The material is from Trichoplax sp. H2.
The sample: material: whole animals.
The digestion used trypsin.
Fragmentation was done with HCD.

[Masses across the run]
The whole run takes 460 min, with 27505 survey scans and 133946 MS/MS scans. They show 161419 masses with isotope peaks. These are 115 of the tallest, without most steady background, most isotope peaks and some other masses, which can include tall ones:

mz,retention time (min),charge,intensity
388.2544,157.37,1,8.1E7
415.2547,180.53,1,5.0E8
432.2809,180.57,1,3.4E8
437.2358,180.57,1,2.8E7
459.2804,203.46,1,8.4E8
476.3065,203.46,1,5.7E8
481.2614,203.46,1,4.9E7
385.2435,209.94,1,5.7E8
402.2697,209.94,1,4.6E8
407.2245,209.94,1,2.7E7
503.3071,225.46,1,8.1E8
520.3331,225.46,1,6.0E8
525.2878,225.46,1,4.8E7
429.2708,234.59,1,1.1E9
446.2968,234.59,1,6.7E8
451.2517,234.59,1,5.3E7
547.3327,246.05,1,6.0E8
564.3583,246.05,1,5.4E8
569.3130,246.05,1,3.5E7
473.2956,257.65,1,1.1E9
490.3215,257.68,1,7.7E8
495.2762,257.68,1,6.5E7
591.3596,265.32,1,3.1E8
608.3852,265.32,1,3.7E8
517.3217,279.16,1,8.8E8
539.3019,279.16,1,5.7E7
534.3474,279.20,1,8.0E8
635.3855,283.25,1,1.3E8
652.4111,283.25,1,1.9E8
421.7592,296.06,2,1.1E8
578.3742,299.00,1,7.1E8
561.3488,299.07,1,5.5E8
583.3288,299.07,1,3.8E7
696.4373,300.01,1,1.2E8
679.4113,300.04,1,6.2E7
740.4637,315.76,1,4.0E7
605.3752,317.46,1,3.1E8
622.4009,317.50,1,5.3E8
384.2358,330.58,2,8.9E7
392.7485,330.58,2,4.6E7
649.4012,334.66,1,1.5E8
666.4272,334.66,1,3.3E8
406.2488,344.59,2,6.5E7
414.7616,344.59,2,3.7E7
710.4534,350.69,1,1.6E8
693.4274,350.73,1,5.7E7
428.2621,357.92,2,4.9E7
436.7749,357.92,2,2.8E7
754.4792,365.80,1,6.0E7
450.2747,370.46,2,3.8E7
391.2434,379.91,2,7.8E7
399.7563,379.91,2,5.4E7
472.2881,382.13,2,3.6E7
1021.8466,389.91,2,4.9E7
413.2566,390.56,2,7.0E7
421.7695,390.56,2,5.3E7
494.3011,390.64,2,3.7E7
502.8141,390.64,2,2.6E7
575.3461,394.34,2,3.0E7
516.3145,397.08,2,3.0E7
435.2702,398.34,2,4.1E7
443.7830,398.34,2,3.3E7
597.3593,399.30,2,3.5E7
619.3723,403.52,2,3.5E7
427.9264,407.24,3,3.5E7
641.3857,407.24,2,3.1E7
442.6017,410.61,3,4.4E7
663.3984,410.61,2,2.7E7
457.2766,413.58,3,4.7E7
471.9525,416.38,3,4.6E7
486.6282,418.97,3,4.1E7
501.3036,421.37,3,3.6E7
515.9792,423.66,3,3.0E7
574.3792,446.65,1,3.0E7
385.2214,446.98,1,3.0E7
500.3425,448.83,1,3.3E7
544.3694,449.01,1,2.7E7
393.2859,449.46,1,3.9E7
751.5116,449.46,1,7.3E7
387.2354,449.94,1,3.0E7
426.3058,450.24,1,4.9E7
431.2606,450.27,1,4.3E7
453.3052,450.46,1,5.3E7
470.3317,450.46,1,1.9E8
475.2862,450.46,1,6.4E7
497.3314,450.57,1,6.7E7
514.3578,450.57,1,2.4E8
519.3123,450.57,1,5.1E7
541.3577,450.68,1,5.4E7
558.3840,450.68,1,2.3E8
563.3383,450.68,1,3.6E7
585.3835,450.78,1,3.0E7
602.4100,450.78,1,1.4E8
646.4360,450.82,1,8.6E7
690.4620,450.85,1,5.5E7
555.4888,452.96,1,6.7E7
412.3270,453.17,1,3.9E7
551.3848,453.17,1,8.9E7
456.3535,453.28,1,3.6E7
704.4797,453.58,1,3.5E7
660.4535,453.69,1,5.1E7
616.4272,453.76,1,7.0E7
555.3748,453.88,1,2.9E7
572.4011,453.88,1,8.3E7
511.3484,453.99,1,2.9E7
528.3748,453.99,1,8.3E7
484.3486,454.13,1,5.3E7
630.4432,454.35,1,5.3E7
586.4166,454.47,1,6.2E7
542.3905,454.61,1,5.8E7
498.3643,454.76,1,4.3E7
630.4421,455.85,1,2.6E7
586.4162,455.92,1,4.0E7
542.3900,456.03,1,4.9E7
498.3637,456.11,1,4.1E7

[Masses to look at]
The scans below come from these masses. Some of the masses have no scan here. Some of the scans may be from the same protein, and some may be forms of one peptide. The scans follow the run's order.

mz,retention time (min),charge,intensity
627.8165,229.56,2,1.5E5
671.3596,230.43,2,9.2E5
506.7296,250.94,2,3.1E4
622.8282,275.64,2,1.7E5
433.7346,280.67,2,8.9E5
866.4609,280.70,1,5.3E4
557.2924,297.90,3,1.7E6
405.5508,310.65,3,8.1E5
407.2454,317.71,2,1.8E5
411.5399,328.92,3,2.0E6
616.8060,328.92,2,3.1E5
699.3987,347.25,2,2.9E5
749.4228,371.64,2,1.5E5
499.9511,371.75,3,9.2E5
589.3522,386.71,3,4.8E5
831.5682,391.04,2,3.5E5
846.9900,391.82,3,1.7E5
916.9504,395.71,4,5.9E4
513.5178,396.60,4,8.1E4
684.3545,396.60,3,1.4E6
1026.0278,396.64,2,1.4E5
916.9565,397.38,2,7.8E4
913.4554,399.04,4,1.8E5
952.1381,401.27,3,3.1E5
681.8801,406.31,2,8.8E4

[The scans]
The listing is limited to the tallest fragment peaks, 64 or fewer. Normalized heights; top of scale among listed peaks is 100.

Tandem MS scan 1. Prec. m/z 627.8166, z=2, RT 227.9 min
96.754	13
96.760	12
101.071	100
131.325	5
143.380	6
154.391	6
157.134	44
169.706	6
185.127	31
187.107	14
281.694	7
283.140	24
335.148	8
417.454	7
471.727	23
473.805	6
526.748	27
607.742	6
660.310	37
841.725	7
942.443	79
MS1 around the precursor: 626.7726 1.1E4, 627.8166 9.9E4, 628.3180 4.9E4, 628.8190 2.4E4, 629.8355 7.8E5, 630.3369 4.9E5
ID: ALQPGQPVEC[+57.0215]R 90%
From: Aconitate hydratase, mitochondrial (TRIADDRAFT_35443, B3RMW1, Trichoplax adhaerens)
Peak identities:
96.754	13	n/a
96.760	12	n/a
101.071	100	imm. Q
131.325	5	n/a
143.380	6	n/a
154.391	6	n/a
157.134	44	a2
169.706	6	n/a
185.127	31	b2
187.107	14	n/a
281.694	7	n/a
283.140	24	int(QPG)
335.148	8	y2
417.454	7	n/a
471.727	23	y8++
473.805	6	n/a
526.748	27	y9-H2O++
607.742	6	n/a
660.310	37	y5
841.725	7	n/a
942.443	79	y8

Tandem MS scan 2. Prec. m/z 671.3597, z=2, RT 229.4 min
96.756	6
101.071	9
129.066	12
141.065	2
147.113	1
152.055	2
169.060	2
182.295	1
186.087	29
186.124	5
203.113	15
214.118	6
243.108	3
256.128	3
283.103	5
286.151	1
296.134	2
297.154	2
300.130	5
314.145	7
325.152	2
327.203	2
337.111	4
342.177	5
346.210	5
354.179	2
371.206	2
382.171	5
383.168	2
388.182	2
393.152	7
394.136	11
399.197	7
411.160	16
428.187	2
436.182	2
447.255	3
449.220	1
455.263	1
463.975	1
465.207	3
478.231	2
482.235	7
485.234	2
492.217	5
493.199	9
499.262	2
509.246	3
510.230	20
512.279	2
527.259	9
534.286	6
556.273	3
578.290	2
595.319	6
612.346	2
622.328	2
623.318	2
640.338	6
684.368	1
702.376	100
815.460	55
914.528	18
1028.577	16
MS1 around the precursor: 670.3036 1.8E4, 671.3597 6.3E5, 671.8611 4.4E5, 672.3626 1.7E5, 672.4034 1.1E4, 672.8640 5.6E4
ID: GAGQNVIPASTGAAK 99%
From: Glyceraldehyde-3-phosphate dehydrogenase (TRIADDRAFT_64020, B3RZS0, Trichoplax adhaerens)
Peak identities:
96.756	6	n/a
101.071	9	a2
129.066	12	b2
141.065	2	n/a
147.113	1	y1
152.055	2	n/a
169.060	2	n/a
182.295	1	n/a
186.087	29	b3
186.124	5	int(NV-CO)
203.113	15	n/a
214.118	6	int(NV)
243.108	3	int(QN)
256.128	3	int(PAS)
283.103	5	n/a
286.151	1	a4
296.134	2	b4-H2O
297.154	2	n/a
300.130	5	int(GQN)
314.145	7	b4
325.152	2	n/a
327.203	2	int(NVI)
337.111	4	n/a
342.177	5	int(QNV)
346.210	5	y4
354.179	2	n/a
371.206	2	n/a
382.171	5	n/a
383.168	2	n/a
388.182	2	n/a
393.152	7	n/a
394.136	11	n/a
399.197	7	int(GQNV)
411.160	16	b5-NH3
428.187	2	b5
436.182	2	n/a
447.255	3	y5
449.220	1	n/a
455.263	1	int(QNVI)
463.975	1	n/a
465.207	3	n/a
478.231	2	n/a
482.235	7	n/a
485.234	2	int(PASTGA)
492.217	5	n/a
493.199	9	n/a
499.262	2	a6
509.246	3	b6-H2O
510.230	20	b6-NH3
512.279	2	n/a
527.259	9	b6
534.286	6	y6
556.273	3	n/a
578.290	2	n/a
595.319	6	n/a
612.346	2	a7
622.328	2	b7-H2O
623.318	2	b7-NH3
640.338	6	b7
684.368	1	y8-H2O
702.376	100	y8
815.460	55	y9
914.528	18	y10
1028.577	16	y11

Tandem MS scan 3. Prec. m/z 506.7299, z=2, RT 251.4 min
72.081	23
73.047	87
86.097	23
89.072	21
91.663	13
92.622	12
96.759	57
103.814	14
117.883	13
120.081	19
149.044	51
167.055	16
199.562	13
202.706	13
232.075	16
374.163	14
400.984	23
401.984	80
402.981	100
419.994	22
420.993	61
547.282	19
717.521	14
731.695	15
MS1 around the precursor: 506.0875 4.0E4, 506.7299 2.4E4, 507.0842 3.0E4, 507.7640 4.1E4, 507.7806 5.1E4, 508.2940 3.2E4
ID: AC[+57.0215]SFVGERS 90%
From: Copper transport protein ATOX1 (TRIADDRAFT_30441, B3S6Y9, Trichoplax adhaerens)
Peak identities:
72.081	23	imm. V
73.047	87	n/a
86.097	23	n/a
89.072	21	n/a
91.663	13	n/a
92.622	12	n/a
96.759	57	n/a
103.814	14	n/a
117.883	13	n/a
120.081	19	imm. F
149.044	51	n/a
167.055	16	n/a
199.562	13	n/a
202.706	13	n/a
232.075	16	b2
374.163	14	y3-NH3
400.984	23	n/a
401.984	80	n/a
402.981	100	n/a
419.994	22	n/a
420.993	61	n/a
547.282	19	y5
717.521	14	n/a
731.695	15	n/a

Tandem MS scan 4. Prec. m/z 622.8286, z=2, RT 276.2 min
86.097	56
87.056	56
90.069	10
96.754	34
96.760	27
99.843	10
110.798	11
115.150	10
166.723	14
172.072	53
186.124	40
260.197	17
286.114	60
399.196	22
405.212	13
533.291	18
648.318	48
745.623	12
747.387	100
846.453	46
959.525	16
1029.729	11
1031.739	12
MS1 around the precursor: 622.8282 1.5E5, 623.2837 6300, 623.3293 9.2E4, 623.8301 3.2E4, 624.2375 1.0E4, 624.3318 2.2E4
ID: NGNLVVN[+0.9840]GSEIK 99%
From: Glyceraldehyde-3-phosphate dehydrogenase (TRIADDRAFT_64020, B3RZS0, Trichoplax adhaerens)
Peak identities:
86.097	56	imm. L/I
87.056	56	a1
90.069	10	n/a
96.754	34	n/a
96.760	27	n/a
99.843	10	n/a
110.798	11	n/a
115.150	10	n/a
166.723	14	n/a
172.072	53	b2
186.124	40	n/a
260.197	17	y2
286.114	60	b3
399.196	22	b4
405.212	13	n/a
533.291	18	y5
648.318	48	y6
745.623	12	n/a
747.387	100	y7
846.453	46	y8
959.525	16	y9
1029.729	11	n/a
1031.739	12	n/a

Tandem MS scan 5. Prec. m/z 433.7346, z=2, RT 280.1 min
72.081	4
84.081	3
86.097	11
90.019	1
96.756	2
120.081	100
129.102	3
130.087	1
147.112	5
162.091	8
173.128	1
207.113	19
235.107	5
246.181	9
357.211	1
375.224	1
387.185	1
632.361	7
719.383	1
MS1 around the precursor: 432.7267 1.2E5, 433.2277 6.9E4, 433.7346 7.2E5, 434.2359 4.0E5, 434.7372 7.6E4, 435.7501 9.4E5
ID: FSGSIEVK 99%
From: Glyceraldehyde-3-phosphate dehydrogenase (TRIADDRAFT_64020, B3RZS0, Trichoplax adhaerens)
Peak identities:
72.081	4	imm. V
84.081	3	imm. K-NH3
86.097	11	imm. L/I
90.019	1	n/a
96.756	2	n/a
120.081	100	imm. F
129.102	3	y1-H2O
130.087	1	y1-NH3
147.112	5	y1
162.091	8	n/a
173.128	1	n/a
207.113	19	a2
235.107	5	b2
246.181	9	y2
357.211	1	y3-H2O
375.224	1	y3
387.185	1	int(GSIE)
632.361	7	y6
719.383	1	n/a

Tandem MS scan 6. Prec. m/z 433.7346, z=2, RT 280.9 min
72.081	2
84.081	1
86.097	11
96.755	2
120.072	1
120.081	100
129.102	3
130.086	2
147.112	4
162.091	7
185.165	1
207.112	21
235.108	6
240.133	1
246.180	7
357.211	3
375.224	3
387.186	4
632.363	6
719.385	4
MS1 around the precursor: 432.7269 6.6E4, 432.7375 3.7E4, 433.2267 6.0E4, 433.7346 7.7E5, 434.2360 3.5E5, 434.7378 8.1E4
Same precursor as scan 5. The peaks in common include scan 5's b2, y1, y2, y3 and y6.
ID: FSGSIEVK 99%
From: Glyceraldehyde-3-phosphate dehydrogenase (TRIADDRAFT_64020, B3RZS0, Trichoplax adhaerens)
Peak identities:
72.081	2	imm. V
84.081	1	imm. K-NH3
86.097	11	imm. L/I
96.755	2	n/a
120.072	1	n/a
120.081	100	imm. F
129.102	3	y1-H2O
130.086	2	y1-NH3
147.112	4	y1
162.091	7	n/a
185.165	1	n/a
207.112	21	a2
235.108	6	b2
240.133	1	n/a
246.180	7	y2
357.211	3	y3-H2O
375.224	3	y3
387.186	4	int(GSIE)
632.363	6	y6
719.385	4	y7

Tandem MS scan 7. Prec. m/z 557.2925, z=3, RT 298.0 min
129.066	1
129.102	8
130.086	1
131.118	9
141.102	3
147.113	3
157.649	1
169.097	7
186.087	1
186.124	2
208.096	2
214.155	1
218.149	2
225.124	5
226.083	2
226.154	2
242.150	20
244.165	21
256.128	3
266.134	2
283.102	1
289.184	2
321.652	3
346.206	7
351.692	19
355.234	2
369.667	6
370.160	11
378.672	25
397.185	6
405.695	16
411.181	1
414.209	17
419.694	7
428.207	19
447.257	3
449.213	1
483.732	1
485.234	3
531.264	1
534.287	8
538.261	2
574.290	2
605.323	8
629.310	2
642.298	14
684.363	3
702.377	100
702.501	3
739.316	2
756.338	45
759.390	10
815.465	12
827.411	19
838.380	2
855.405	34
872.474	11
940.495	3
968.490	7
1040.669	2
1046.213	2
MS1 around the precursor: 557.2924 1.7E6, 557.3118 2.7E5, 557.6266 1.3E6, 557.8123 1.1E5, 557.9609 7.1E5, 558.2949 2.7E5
Relative to scan 2, this peptide measures about 328.15 Da heavier. Recurring here: scan 2's y1, y4, y5, y6, y8 and y9. Moved by the same mass: scan 2's b4 to 642.298 (b7 here), b5 to 756.338 (b8 here), b6 to 855.405 (b9 here), b7 to 968.490 (b10 here).
ID: DGRGAGQNVIPASTGAAK 99%
From: Glyceraldehyde-3-phosphate dehydrogenase (TRIADDRAFT_64020, B3RZS0, Trichoplax adhaerens)
Peak identities:
129.066	1	int(GA)
129.102	8	y1-H2O
130.086	1	y1-NH3
131.118	9	n/a
141.102	3	int(PA-CO)
147.113	3	y1
157.649	1	n/a
169.097	7	int(PA)
186.087	1	int(GQ)
186.124	2	n/a
208.096	2	n/a
214.155	1	n/a
218.149	2	y2
225.124	5	n/a
226.083	2	n/a
226.154	2	n/a
242.150	20	n/a
244.165	21	n/a
256.128	3	int(PAS)
266.134	2	n/a
283.102	1	n/a
289.184	2	y3
321.652	3	b7++
346.206	7	y4
351.692	19	y8++
355.234	2	n/a
369.667	6	b8-H2O++
370.160	11	b8-NH3++
378.672	25	b8++
397.185	6	n/a
405.695	16	n/a
411.181	1	n/a
414.209	17	n/a
419.694	7	b9-NH3++
428.207	19	b9++
447.257	3	y5
449.213	1	n/a
483.732	1	n/a
485.234	3	int(PASTGA)
531.264	1	n/a
534.287	8	y6
538.261	2	n/a
574.290	2	n/a
605.323	8	y7
629.310	2	n/a
642.298	14	b7
684.363	3	y8-H2O
702.377	100	y8
702.501	3	n/a
739.316	2	b8-NH3
756.338	45	b8
759.390	10	n/a
815.465	12	y9
827.411	19	a9
838.380	2	b9-NH3
855.405	34	b9
872.474	11	n/a
940.495	3	a10
968.490	7	b10
1040.669	2	n/a
1046.213	2	n/a

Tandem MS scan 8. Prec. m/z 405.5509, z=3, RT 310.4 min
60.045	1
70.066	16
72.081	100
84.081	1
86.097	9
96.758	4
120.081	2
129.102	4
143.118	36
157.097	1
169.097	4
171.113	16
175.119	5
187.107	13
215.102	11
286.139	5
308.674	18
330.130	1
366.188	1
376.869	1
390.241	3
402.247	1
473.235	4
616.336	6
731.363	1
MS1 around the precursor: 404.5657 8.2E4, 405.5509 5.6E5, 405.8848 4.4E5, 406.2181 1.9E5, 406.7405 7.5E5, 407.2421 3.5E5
ID: VAVDVDPESKR 99%
From: Aconitate hydratase, mitochondrial (TRIADDRAFT_35443, B3RMW1, Trichoplax adhaerens)
Peak identities:
60.045	1	imm. S
70.066	16	imm. P
72.081	100	imm. V
84.081	1	imm. K-NH3
86.097	9	n/a
96.758	4	n/a
120.081	2	n/a
129.102	4	n/a
143.118	36	a2
157.097	1	n/a
169.097	4	n/a
171.113	16	b2
175.119	5	y1
187.107	13	int(VD-CO)
215.102	11	int(VD)
286.139	5	int(AVD)
308.674	18	y5++
330.130	1	int(DVD)
366.188	1	y6++
376.869	1	n/a
390.241	3	y3
402.247	1	n/a
473.235	4	y8++
616.336	6	y5
731.363	1	y6

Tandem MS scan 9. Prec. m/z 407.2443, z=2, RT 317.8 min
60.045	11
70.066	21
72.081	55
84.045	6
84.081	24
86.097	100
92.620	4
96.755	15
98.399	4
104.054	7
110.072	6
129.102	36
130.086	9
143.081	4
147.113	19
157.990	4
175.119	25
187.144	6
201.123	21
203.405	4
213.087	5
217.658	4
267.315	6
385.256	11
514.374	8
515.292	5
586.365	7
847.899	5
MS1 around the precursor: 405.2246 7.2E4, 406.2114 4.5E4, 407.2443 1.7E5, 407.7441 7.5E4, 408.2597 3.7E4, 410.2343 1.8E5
ID: unknown

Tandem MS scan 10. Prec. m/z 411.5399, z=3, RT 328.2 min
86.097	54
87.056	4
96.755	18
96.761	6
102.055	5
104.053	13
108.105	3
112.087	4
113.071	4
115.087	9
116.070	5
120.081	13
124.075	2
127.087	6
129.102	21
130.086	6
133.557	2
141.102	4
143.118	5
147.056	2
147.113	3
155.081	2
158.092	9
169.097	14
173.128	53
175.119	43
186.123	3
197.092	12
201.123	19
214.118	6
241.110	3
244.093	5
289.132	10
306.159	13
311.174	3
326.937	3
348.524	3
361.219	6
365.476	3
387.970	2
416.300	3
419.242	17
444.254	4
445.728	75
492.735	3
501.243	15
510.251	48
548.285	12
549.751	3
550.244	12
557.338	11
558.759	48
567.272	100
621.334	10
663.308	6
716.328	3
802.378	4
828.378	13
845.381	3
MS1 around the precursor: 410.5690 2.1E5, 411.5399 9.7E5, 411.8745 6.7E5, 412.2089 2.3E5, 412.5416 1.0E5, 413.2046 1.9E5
ID: VNEARDELMR 99%
From: ADP-ribosylation factor (TRIADDRAFT_63238, B3RQZ1, Trichoplax adhaerens)
Peak identities:
86.097	54	imm. L/I
87.056	4	imm. N
96.755	18	n/a
96.761	6	n/a
102.055	5	imm. E
104.053	13	imm. M
108.105	3	n/a
112.087	4	imm. R-NH3
113.071	4	n/a
115.087	9	n/a
116.070	5	n/a
120.081	13	n/a
124.075	2	n/a
127.087	6	n/a
129.102	21	n/a
130.086	6	n/a
133.557	2	n/a
141.102	4	n/a
143.118	5	n/a
147.056	2	n/a
147.113	3	n/a
155.081	2	n/a
158.092	9	y1-NH3
169.097	14	n/a
173.128	53	n/a
175.119	43	y1
186.123	3	a2
197.092	12	b2-NH3
201.123	19	n/a
214.118	6	b2
241.110	3	n/a
244.093	5	int(NE)
289.132	10	y2-NH3
306.159	13	y2
311.174	3	n/a
326.937	3	n/a
348.524	3	n/a
361.219	6	n/a
365.476	3	n/a
387.970	2	n/a
416.300	3	n/a
419.242	17	y3
444.254	4	n/a
445.728	75	y7++
492.735	3	n/a
501.243	15	y8-H2O++
510.251	48	y8++
548.285	12	y4
549.751	3	n/a
550.244	12	n/a
557.338	11	n/a
558.759	48	y9-NH3++
567.272	100	y9++
621.334	10	n/a
663.308	6	y5
716.328	3	n/a
802.378	4	n/a
828.378	13	n/a
845.381	3	n/a

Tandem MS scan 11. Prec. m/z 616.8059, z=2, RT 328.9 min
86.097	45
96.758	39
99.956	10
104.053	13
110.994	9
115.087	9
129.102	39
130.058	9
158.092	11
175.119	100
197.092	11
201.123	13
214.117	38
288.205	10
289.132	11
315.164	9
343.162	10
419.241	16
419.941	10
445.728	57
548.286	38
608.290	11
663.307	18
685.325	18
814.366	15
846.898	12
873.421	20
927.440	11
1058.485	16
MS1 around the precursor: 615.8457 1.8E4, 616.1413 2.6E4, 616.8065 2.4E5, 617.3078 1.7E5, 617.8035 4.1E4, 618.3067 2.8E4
The same neutral mass as scan 10, in a different charge state. Shared peaks include that scan's b2, y1, y3, y4, y5 and y7++.
ID: VNEARDELMR 99%
From: ADP-ribosylation factor (TRIADDRAFT_63238, B3RQZ1, Trichoplax adhaerens)
Peak identities:
86.097	45	imm. L/I
96.758	39	n/a
99.956	10	n/a
104.053	13	imm. M
110.994	9	n/a
115.087	9	n/a
129.102	39	n/a
130.058	9	n/a
158.092	11	y1-NH3
175.119	100	y1
197.092	11	b2-NH3
201.123	13	n/a
214.117	38	b2
288.205	10	n/a
289.132	11	y2-NH3
315.164	9	a3
343.162	10	b3
419.241	16	y3
419.941	10	n/a
445.728	57	y7++
548.286	38	y4
608.290	11	prec-NH3++
663.307	18	y5
685.325	18	b6
814.366	15	b7
846.898	12	n/a
873.421	20	y7-NH3
927.440	11	b8
1058.485	16	b9

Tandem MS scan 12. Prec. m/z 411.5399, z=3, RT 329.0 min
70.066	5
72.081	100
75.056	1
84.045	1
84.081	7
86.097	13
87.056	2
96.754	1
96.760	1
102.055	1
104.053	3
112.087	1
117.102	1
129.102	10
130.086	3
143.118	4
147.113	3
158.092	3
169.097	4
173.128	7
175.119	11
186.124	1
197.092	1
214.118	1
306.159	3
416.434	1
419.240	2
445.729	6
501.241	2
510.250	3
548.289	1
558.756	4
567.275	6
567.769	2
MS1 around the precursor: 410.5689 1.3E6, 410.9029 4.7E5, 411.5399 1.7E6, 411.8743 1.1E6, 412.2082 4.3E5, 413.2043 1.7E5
Same precursor as scan 10. The peaks in common include that scan's b2, y1, y2, y3, y4, y7++, y8++ and y9++.
ID: VNEARDELMR 99%
From: ADP-ribosylation factor (TRIADDRAFT_63238, B3RQZ1, Trichoplax adhaerens)
Peak identities:
70.066	5	n/a
72.081	100	imm. V
75.056	1	n/a
84.045	1	imm. E-H2O
84.081	7	n/a
86.097	13	imm. L/I
87.056	2	imm. N
96.754	1	n/a
96.760	1	n/a
102.055	1	imm. E
104.053	3	imm. M
112.087	1	imm. R-NH3
117.102	1	n/a
129.102	10	n/a
130.086	3	n/a
143.118	4	n/a
147.113	3	n/a
158.092	3	y1-NH3
169.097	4	n/a
173.128	7	n/a
175.119	11	y1
186.124	1	a2
197.092	1	b2-NH3
214.118	1	b2
306.159	3	y2
416.434	1	n/a
419.240	2	y3
445.729	6	y7++
501.241	2	y8-H2O++
510.250	3	y8++
548.289	1	y4
558.756	4	y9-NH3++
567.275	6	y9++
567.769	2	n/a

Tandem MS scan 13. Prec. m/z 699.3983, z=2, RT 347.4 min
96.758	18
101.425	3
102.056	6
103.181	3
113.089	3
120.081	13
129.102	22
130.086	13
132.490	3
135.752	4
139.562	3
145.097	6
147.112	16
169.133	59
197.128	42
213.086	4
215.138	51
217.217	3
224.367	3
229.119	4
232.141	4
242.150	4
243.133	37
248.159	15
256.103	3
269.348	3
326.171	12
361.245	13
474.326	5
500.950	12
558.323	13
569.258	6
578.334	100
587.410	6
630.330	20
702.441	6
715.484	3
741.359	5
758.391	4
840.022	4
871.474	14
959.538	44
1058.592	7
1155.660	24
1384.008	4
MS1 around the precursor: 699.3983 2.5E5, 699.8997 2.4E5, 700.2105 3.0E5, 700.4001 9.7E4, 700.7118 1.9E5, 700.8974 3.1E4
ID: IEPVEQDILLTK 99%
From: FAM124 domain-containing protein (TRIADDRAFT_53522, B3RPG1, Trichoplax adhaerens)
Peak identities:
96.758	18	n/a
101.425	3	n/a
102.056	6	imm. E
103.181	3	n/a
113.089	3	n/a
120.081	13	n/a
129.102	22	y1-H2O
130.086	13	y1-NH3
132.490	3	n/a
135.752	4	n/a
139.562	3	n/a
145.097	6	n/a
147.112	16	y1
169.133	59	int(PV-CO)
197.128	42	int(PV)
213.086	4	n/a
215.138	51	a2
217.217	3	n/a
224.367	3	n/a
229.119	4	int(VE)
232.141	4	n/a
242.150	4	n/a
243.133	37	b2
248.159	15	y2
256.103	3	n/a
269.348	3	n/a
326.171	12	int(EPV)
361.245	13	y3
474.326	5	y4
500.950	12	n/a
558.323	13	n/a
569.258	6	int(PVEQD)
578.334	100	y10++
587.410	6	y5
630.330	20	n/a
702.441	6	y6
715.484	3	n/a
741.359	5	n/a
758.391	4	n/a
840.022	4	n/a
871.474	14	n/a
959.538	44	y8
1058.592	7	n/a
1155.660	24	y10
1384.008	4	n/a

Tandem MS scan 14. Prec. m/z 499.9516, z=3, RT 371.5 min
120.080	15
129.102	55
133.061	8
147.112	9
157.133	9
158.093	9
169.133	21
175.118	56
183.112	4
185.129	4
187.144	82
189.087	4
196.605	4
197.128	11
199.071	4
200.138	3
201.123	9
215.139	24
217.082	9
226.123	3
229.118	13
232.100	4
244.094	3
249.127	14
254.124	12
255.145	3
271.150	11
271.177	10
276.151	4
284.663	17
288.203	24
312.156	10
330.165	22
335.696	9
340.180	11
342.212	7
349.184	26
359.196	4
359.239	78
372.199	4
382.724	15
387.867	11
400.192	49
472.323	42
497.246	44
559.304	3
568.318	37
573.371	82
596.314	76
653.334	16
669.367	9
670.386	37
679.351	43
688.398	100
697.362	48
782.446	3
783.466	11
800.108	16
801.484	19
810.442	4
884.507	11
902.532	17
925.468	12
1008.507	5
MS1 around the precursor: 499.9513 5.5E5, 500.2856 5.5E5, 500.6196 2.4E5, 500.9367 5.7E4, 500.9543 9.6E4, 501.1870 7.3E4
ID: NREPVTLDTLAIR 99%
From: Small nuclear ribonucleoprotein Sm D1 (TRIADDRAFT_55621, B3RVE2, Trichoplax adhaerens)
Peak identities:
120.080	15	n/a
129.102	55	n/a
133.061	8	n/a
147.112	9	n/a
157.133	9	int(LA-CO)
158.093	9	y1-NH3
169.133	21	int(PV-CO)
175.118	56	y1
183.112	4	int(VT-H2O)
185.129	4	int(LA)
187.144	82	int(TL-CO)
189.087	4	int(DT-CO)
196.605	4	n/a
197.128	11	int(PV)
199.071	4	int(DT-H2O)
200.138	3	n/a
201.123	9	int(VT)
215.139	24	int(TL)
217.082	9	int(DT)
226.123	3	n/a
229.118	13	int(LD)
232.100	4	n/a
244.094	3	n/a
249.127	14	b4++
254.124	12	b2-NH3
255.145	3	n/a
271.150	11	b2
271.177	10	y2-NH3
276.151	4	n/a
284.663	17	n/a
288.203	24	y2
312.156	10	int(TLD-H2O)
330.165	22	int(TLD)
335.696	9	y6-H2O++
340.180	11	b6-H2O++
342.212	7	y3-NH3
349.184	26	b6++
359.196	4	n/a
359.239	78	y3
372.199	4	a3
382.724	15	n/a
387.867	11	n/a
400.192	49	b3
472.323	42	y4
497.246	44	b4
559.304	3	n/a
568.318	37	a5
573.371	82	y5
596.314	76	b5
653.334	16	n/a
669.367	9	a6
670.386	37	y6-H2O
679.351	43	b6-H2O
688.398	100	y6
697.362	48	b6
782.446	3	a7
783.466	11	y7-H2O
800.108	16	n/a
801.484	19	y7
810.442	4	b7
884.507	11	n/a
902.532	17	y8
925.468	12	b8
1008.507	5	b9-H2O

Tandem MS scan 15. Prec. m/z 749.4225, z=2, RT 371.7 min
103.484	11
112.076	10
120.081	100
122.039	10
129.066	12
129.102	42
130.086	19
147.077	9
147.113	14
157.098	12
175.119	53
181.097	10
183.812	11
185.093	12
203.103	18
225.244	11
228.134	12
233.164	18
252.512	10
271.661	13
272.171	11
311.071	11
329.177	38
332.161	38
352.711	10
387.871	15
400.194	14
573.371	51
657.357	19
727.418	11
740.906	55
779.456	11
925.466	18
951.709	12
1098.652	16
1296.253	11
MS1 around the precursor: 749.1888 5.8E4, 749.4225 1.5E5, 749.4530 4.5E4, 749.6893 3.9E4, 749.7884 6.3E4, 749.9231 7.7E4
The same neutral mass as scan 14, in a different charge state and at about the same time. The peaks in common include that scan's b3, b8, y1 and y5.
ID: NREPVTLDTLAIR 90%
From: Small nuclear ribonucleoprotein Sm D1 (TRIADDRAFT_55621, B3RVE2, Trichoplax adhaerens)
Peak identities:
103.484	11	n/a
112.076	10	n/a
120.081	100	n/a
122.039	10	n/a
129.066	12	n/a
129.102	42	n/a
130.086	19	n/a
147.077	9	n/a
147.113	14	n/a
157.098	12	n/a
175.119	53	y1
181.097	10	n/a
183.812	11	n/a
185.093	12	n/a
203.103	18	n/a
225.244	11	n/a
228.134	12	n/a
233.164	18	n/a
252.512	10	n/a
271.661	13	n/a
272.171	11	n/a
311.071	11	n/a
329.177	38	n/a
332.161	38	n/a
352.711	10	n/a
387.871	15	n/a
400.194	14	b3
573.371	51	y5
657.357	19	n/a
727.418	11	n/a
740.906	55	prec-NH3++
779.456	11	n/a
925.466	18	b8
951.709	12	n/a
1098.652	16	y10
1296.253	11	n/a

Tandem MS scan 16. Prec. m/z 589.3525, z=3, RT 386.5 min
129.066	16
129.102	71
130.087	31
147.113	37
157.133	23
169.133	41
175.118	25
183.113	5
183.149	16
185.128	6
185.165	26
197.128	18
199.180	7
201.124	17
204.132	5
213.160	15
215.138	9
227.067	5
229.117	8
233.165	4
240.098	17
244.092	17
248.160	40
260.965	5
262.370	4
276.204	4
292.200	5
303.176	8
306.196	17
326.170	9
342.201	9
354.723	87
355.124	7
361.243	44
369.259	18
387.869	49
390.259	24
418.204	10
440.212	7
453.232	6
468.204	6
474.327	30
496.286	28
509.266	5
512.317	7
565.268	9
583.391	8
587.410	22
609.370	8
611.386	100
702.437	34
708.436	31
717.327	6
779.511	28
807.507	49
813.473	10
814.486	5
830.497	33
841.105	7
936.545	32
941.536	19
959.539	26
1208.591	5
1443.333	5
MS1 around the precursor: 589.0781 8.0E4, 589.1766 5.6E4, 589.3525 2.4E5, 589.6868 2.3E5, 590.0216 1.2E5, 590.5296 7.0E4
Against scan 13, the neutral mass is about 368.25 Da heavier. The peaks in common include scan 13's y1, y2, y3, y4, y5, y6 and y8. Moved by the same mass: that scan's b2 to 611.386 (b5 here).
ID: VLRIEPVEQDILLTK 99%
From: FAM124 domain-containing protein (TRIADDRAFT_53522, B3RPG1, Trichoplax adhaerens)
Peak identities:
129.066	16	n/a
129.102	71	y1-H2O
130.087	31	y1-NH3
147.113	37	y1
157.133	23	n/a
169.133	41	int(PV-CO)
175.118	25	n/a
183.113	5	n/a
183.149	16	n/a
185.128	6	n/a
185.165	26	a2
197.128	18	int(PV)
199.180	7	n/a
201.124	17	int(VE-CO)
204.132	5	n/a
213.160	15	b2
215.138	9	int(LT)
227.067	5	n/a
229.117	8	int(VE)
233.165	4	b4-NH3++
240.098	17	n/a
244.092	17	int(QD)
248.160	40	y2
260.965	5	n/a
262.370	4	n/a
276.204	4	n/a
292.200	5	n/a
303.176	8	n/a
306.196	17	b5++
326.170	9	int(EPV)
342.201	9	int(DIL)
354.723	87	b6++
355.124	7	n/a
361.243	44	y3
369.259	18	b3
387.869	49	n/a
390.259	24	n/a
418.204	10	n/a
440.212	7	n/a
453.232	6	n/a
468.204	6	n/a
474.327	30	y4
496.286	28	int(RIEP)
509.266	5	n/a
512.317	7	int(LRIE)
565.268	9	n/a
583.391	8	a5
587.410	22	y5
609.370	8	n/a
611.386	100	b5
702.437	34	y6
708.436	31	b6
717.327	6	n/a
779.511	28	a7
807.507	49	b7
813.473	10	y7-NH3
814.486	5	n/a
830.497	33	y7
841.105	7	n/a
936.545	32	b8
941.536	19	y8-H2O
959.539	26	y8
1208.591	5	n/a
1443.333	5	n/a

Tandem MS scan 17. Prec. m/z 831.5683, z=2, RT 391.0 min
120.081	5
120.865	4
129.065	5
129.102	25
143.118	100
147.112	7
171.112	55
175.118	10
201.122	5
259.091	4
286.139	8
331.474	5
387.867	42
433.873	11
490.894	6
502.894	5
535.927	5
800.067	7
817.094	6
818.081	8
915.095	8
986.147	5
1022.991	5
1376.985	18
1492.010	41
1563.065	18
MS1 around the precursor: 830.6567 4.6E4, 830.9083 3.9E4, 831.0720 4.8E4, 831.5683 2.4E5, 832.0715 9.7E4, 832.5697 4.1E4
ID: no peptide assigned

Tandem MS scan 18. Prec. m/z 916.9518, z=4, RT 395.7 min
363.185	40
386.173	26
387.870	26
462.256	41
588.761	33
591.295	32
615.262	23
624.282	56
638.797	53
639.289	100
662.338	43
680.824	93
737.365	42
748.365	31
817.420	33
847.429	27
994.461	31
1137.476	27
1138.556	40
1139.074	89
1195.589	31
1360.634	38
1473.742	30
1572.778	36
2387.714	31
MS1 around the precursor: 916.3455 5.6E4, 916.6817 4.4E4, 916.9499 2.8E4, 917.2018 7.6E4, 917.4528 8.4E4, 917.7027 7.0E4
ID: M[+15.9949]LSEDELRDAALLVFANKQDLPNAM[+15.9949]NAAEVTDK 90%
From: ADP-ribosylation factor (TRIADDRAFT_63238, B3RQZ1, Trichoplax adhaerens)
Peak identities:
363.185	40	y3
386.173	26	n/a
387.870	26	n/a
462.256	41	y4
588.761	33	b10++
591.295	32	y5
615.262	23	n/a
624.282	56	b11++
638.797	53	y12++
639.289	100	n/a
662.338	43	y6
680.824	93	b12++
737.365	42	b13++
748.365	31	n/a
817.420	33	n/a
847.429	27	y8
994.461	31	y9
1137.476	27	n/a
1138.556	40	b20++
1139.074	89	n/a
1195.589	31	n/a
1360.634	38	b12
1473.742	30	b13
1572.778	36	b14
2387.714	31	n/a

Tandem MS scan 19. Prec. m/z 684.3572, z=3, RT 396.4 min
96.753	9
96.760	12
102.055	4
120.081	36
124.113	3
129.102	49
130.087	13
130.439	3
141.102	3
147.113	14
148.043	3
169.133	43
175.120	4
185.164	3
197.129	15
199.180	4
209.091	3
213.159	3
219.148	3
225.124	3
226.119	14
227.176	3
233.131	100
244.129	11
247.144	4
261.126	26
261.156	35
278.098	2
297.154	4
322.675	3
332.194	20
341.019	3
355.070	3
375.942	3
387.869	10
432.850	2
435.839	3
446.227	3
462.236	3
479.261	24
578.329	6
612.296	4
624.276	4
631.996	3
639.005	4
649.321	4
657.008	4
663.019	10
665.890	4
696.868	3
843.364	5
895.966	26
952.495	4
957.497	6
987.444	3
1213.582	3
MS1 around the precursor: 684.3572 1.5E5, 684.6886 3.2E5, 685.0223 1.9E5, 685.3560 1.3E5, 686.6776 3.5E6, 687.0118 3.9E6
ID: M[+15.9949]LSEDELRDAALLVFANK 99%
From: ADP-ribosylation factor (TRIADDRAFT_63238, B3RQZ1, Trichoplax adhaerens)
Peak identities:
96.753	9	n/a
96.760	12	n/a
102.055	4	imm. E
120.081	36	imm. F
124.113	3	n/a
129.102	49	y1-H2O
130.087	13	y1-NH3
130.439	3	n/a
141.102	3	n/a
147.113	14	y1
148.043	3	n/a
169.133	43	n/a
175.120	4	n/a
185.164	3	int(LV-CO)
197.129	15	b2-CH4SO
199.180	4	int(LL-CO)
209.091	3	n/a
213.159	3	int(LV)
219.148	3	int(VF-CO)
225.124	3	n/a
226.119	14	n/a
227.176	3	int(LL)
233.131	100	a2
244.129	11	y2-NH3
247.144	4	int(VF)
261.126	26	b2
261.156	35	y2
278.098	2	n/a
297.154	4	n/a
322.675	3	n/a
332.194	20	y3
341.019	3	n/a
355.070	3	n/a
375.942	3	n/a
387.869	10	n/a
432.850	2	n/a
435.839	3	n/a
446.227	3	n/a
462.236	3	y4-NH3
479.261	24	y4
578.329	6	y5
612.296	4	n/a
624.276	4	b11++
631.996	3	n/a
639.005	4	n/a
649.321	4	n/a
657.008	4	n/a
663.019	10	prec-CH4SO+++
665.890	4	y12++
696.868	3	n/a
843.364	5	n/a
895.966	26	n/a
952.495	4	y17++
957.497	6	n/a
987.444	3	n/a
1213.582	3	n/a

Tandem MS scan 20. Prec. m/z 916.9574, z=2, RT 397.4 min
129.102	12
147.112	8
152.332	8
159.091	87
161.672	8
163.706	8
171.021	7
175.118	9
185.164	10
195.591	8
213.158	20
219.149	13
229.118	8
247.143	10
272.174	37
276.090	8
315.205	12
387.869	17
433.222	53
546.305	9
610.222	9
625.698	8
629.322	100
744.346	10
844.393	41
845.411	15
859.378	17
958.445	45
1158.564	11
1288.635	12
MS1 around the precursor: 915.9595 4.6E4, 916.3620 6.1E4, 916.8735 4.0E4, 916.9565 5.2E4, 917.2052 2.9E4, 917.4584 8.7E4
ID: VFWIESIVDDPEVER 99%
From: 6-phosphofructo-2-kinase domain-containing protein (TRIADDRAFT_24566, B3RUK8, Trichoplax adhaerens)
Peak identities:
129.102	12	n/a
147.112	8	n/a
152.332	8	n/a
159.091	87	imm. W
161.672	8	n/a
163.706	8	n/a
171.021	7	n/a
175.118	9	y1
185.164	10	int(IV-CO)
195.591	8	n/a
213.158	20	int(IV)
219.149	13	a2
229.118	8	int(EV)
247.143	10	b2
272.174	37	n/a
276.090	8	n/a
315.205	12	n/a
387.869	17	n/a
433.222	53	b3
546.305	9	b4
610.222	9	n/a
625.698	8	n/a
629.322	100	y5
744.346	10	y6
844.393	41	n/a
845.411	15	n/a
859.378	17	y7
958.445	45	y8
1158.564	11	y10
1288.635	12	n/a

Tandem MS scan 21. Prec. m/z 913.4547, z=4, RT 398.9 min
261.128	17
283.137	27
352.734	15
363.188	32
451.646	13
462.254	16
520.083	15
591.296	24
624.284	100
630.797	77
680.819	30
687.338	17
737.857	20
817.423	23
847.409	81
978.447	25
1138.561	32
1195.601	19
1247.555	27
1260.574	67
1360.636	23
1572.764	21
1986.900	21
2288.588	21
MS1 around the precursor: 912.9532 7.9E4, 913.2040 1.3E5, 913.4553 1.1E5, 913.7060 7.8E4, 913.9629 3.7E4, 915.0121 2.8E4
ID: M[+15.9949]LSEDELRDAALLVFANKQDLPNAMNAAEVTDK selected as M+2 90%
From: ADP-ribosylation factor (TRIADDRAFT_63238, B3RQZ1, Trichoplax adhaerens)
Peak identities:
261.128	17	b2
283.137	27	int(PNA)
352.734	15	n/a
363.188	32	y3
451.646	13	n/a
462.254	16	y4
520.083	15	n/a
591.296	24	y5
624.284	100	b11++
630.797	77	y12++
680.819	30	b12++
687.338	17	y13++
737.857	20	n/a
817.423	23	n/a
847.409	81	y8
978.447	25	y9
1138.561	32	b20++
1195.601	19	n/a
1247.555	27	b11
1260.574	67	y12
1360.636	23	b12
1572.764	21	b14
1986.900	21	n/a
2288.588	21	n/a

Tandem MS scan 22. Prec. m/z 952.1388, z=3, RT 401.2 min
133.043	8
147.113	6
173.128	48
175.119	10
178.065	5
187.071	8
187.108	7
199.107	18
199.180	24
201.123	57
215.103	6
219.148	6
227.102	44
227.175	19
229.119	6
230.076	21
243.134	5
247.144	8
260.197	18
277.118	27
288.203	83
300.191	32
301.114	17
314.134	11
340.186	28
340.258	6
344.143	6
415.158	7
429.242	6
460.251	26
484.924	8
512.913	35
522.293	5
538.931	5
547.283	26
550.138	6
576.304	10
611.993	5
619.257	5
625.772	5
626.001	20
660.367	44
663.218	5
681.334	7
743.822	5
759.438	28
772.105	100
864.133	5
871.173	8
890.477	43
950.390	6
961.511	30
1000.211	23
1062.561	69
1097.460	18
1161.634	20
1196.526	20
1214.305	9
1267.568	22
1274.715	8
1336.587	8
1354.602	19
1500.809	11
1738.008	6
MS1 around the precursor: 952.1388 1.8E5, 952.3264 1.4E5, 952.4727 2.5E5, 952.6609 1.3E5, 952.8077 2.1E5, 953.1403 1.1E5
ID: NDANPETHAFVASPELVTAMVISGDLR 99%
From: Aconitate hydratase, mitochondrial (TRIADDRAFT_35443, B3RMW1, Trichoplax adhaerens)
Peak identities:
133.043	8	n/a
147.113	6	n/a
173.128	48	int(VT-CO)
175.119	10	y1
178.065	5	n/a
187.071	8	int(DA)
187.108	7	n/a
199.107	18	int(PE-CO)
199.180	24	n/a
201.123	57	int(VT)
215.103	6	n/a
219.148	6	int(FV-CO)
227.102	44	int(PE)
227.175	19	n/a
229.119	6	int(DL)
230.076	21	b2
243.134	5	int(EL)
247.144	8	int(FV)
260.197	18	n/a
277.118	27	n/a
288.203	83	y2
300.191	32	int(VIS)
301.114	17	b3
314.134	11	int(SPE)
340.186	28	int(PEL)
340.258	6	n/a
344.143	6	n/a
415.158	7	b4
429.242	6	n/a
460.251	26	y4
484.924	8	n/a
512.913	35	n/a
522.293	5	n/a
538.931	5	n/a
547.283	26	y5
550.138	6	n/a
576.304	10	n/a
611.993	5	n/a
619.257	5	n/a
625.772	5	b12-NH3++
626.001	20	n/a
660.367	44	y6
663.218	5	n/a
681.334	7	n/a
743.822	5	n/a
759.438	28	y7
772.105	100	n/a
864.133	5	n/a
871.173	8	n/a
890.477	43	y8
950.390	6	b9
961.511	30	y9
1000.211	23	n/a
1062.561	69	y10
1097.460	18	b10
1161.634	20	y11
1196.526	20	b11
1214.305	9	n/a
1267.568	22	b12
1274.715	8	y12
1336.587	8	b13-H2O
1354.602	19	b13
1500.809	11	y14
1738.008	6	n/a

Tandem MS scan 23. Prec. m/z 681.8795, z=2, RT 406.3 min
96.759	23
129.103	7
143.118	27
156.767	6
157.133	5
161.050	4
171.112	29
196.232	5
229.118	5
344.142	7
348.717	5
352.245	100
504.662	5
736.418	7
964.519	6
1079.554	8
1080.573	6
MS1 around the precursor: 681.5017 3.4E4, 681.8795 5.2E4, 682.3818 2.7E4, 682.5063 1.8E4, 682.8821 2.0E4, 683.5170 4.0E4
ID: VALDDIVEFLTK 90%
From: 6-phosphofructo-2-kinase domain-containing protein (TRIADDRAFT_24566, B3RUK8, Trichoplax adhaerens)
Peak identities:
96.759	23	n/a
129.103	7	y1-H2O
143.118	27	a2
156.767	6	n/a
157.133	5	n/a
161.050	4	n/a
171.112	29	b2
196.232	5	n/a
229.118	5	n/a
344.142	7	n/a
348.717	5	n/a
352.245	100	n/a
504.662	5	n/a
736.418	7	y6
964.519	6	y8
1079.554	8	y9
1080.573	6	n/a

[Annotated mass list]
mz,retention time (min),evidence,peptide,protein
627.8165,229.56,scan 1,ALQPGQPVEC[+57.0215]R,"Aconitate hydratase, mitochondrial (B3RMW1)"
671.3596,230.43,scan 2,GAGQNVIPASTGAAK,Glyceraldehyde-3-phosphate dehydrogenase (B3RZS0)
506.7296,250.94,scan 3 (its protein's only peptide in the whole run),AC[+57.0215]SFVGERS,Copper transport protein ATOX1 (B3S6Y9) (rests on one peptide)
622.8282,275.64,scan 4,NGNLVVN[+0.9840]GSEIK,Glyceraldehyde-3-phosphate dehydrogenase (B3RZS0)
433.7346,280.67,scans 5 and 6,FSGSIEVK,Glyceraldehyde-3-phosphate dehydrogenase (B3RZS0)
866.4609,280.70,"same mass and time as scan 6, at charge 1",FSGSIEVK,Glyceraldehyde-3-phosphate dehydrogenase (B3RZS0)
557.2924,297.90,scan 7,DGRGAGQNVIPASTGAAK,Glyceraldehyde-3-phosphate dehydrogenase (B3RZS0)
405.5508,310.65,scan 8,VAVDVDPESKR,"Aconitate hydratase, mitochondrial (B3RMW1)"
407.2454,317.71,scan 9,not assigned,-
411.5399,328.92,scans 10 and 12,VNEARDELMR,ADP-ribosylation factor (B3RQZ1)
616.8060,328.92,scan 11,VNEARDELMR,ADP-ribosylation factor (B3RQZ1)
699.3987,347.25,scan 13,IEPVEQDILLTK,FAM124 domain-containing protein (B3RPG1)
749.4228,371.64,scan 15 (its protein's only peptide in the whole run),NREPVTLDTLAIR,Small nuclear ribonucleoprotein Sm D1 (B3RVE2) (rests on one peptide)
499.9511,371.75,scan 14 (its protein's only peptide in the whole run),NREPVTLDTLAIR,Small nuclear ribonucleoprotein Sm D1 (B3RVE2) (rests on one peptide)
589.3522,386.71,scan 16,VLRIEPVEQDILLTK,FAM124 domain-containing protein (B3RPG1)
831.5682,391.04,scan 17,not assigned,-
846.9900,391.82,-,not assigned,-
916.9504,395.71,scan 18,M[+15.9949]LSEDELRDAALLVFANKQDLPNAM[+15.9949]NAAEVTDK,ADP-ribosylation factor (B3RQZ1)
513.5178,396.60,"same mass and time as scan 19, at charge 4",M[+15.9949]LSEDELRDAALLVFANK,ADP-ribosylation factor (B3RQZ1)
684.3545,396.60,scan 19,M[+15.9949]LSEDELRDAALLVFANK,ADP-ribosylation factor (B3RQZ1)
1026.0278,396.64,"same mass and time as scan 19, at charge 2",M[+15.9949]LSEDELRDAALLVFANK,ADP-ribosylation factor (B3RQZ1)
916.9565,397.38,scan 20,VFWIESIVDDPEVER,6-phosphofructo-2-kinase domain-containing protein (B3RUK8)
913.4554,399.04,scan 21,M[+15.9949]LSEDELRDAALLVFANKQDLPNAMNAAEVTDK selected as M+2,ADP-ribosylation factor (B3RQZ1)
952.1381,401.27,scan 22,NDANPETHAFVASPELVTAMVISGDLR,"Aconitate hydratase, mitochondrial (B3RMW1)"
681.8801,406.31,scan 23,VALDDIVEFLTK,6-phosphofructo-2-kinase domain-containing protein (B3RUK8)

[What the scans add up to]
- Scans 1, 8 and 22: 3 peptides of Aconitate hydratase, mitochondrial (TRIADDRAFT_35443, B3RMW1, Trichoplax adhaerens). These scans cover residues 447-473, 521-531 and 698-708 of its 746 residues.
- Scans 2, 4, 5, 6 and 7: 4 peptides of Glyceraldehyde-3-phosphate dehydrogenase (TRIADDRAFT_64020, B3RZS0, Trichoplax adhaerens). These scans cover residues 54-73 and 197-214 of its 334 residues.
- Scans 10, 11, 12, 18, 19 and 21: 3 peptides of ADP-ribosylation factor (TRIADDRAFT_63238, B3RQZ1, Trichoplax adhaerens). These scans cover residues 100-142 of its 181 residues.
- Scans 13 and 16: 2 peptides of FAM124 domain-containing protein (TRIADDRAFT_53522, B3RPG1, Trichoplax adhaerens). These scans cover residues 140-154 of its 401 residues.
- Scans 20 and 23: 2 peptides of 6-phosphofructo-2-kinase domain-containing protein (TRIADDRAFT_24566, B3RUK8, Trichoplax adhaerens). These scans cover residues 80-91 and 122-136 of its 426 residues.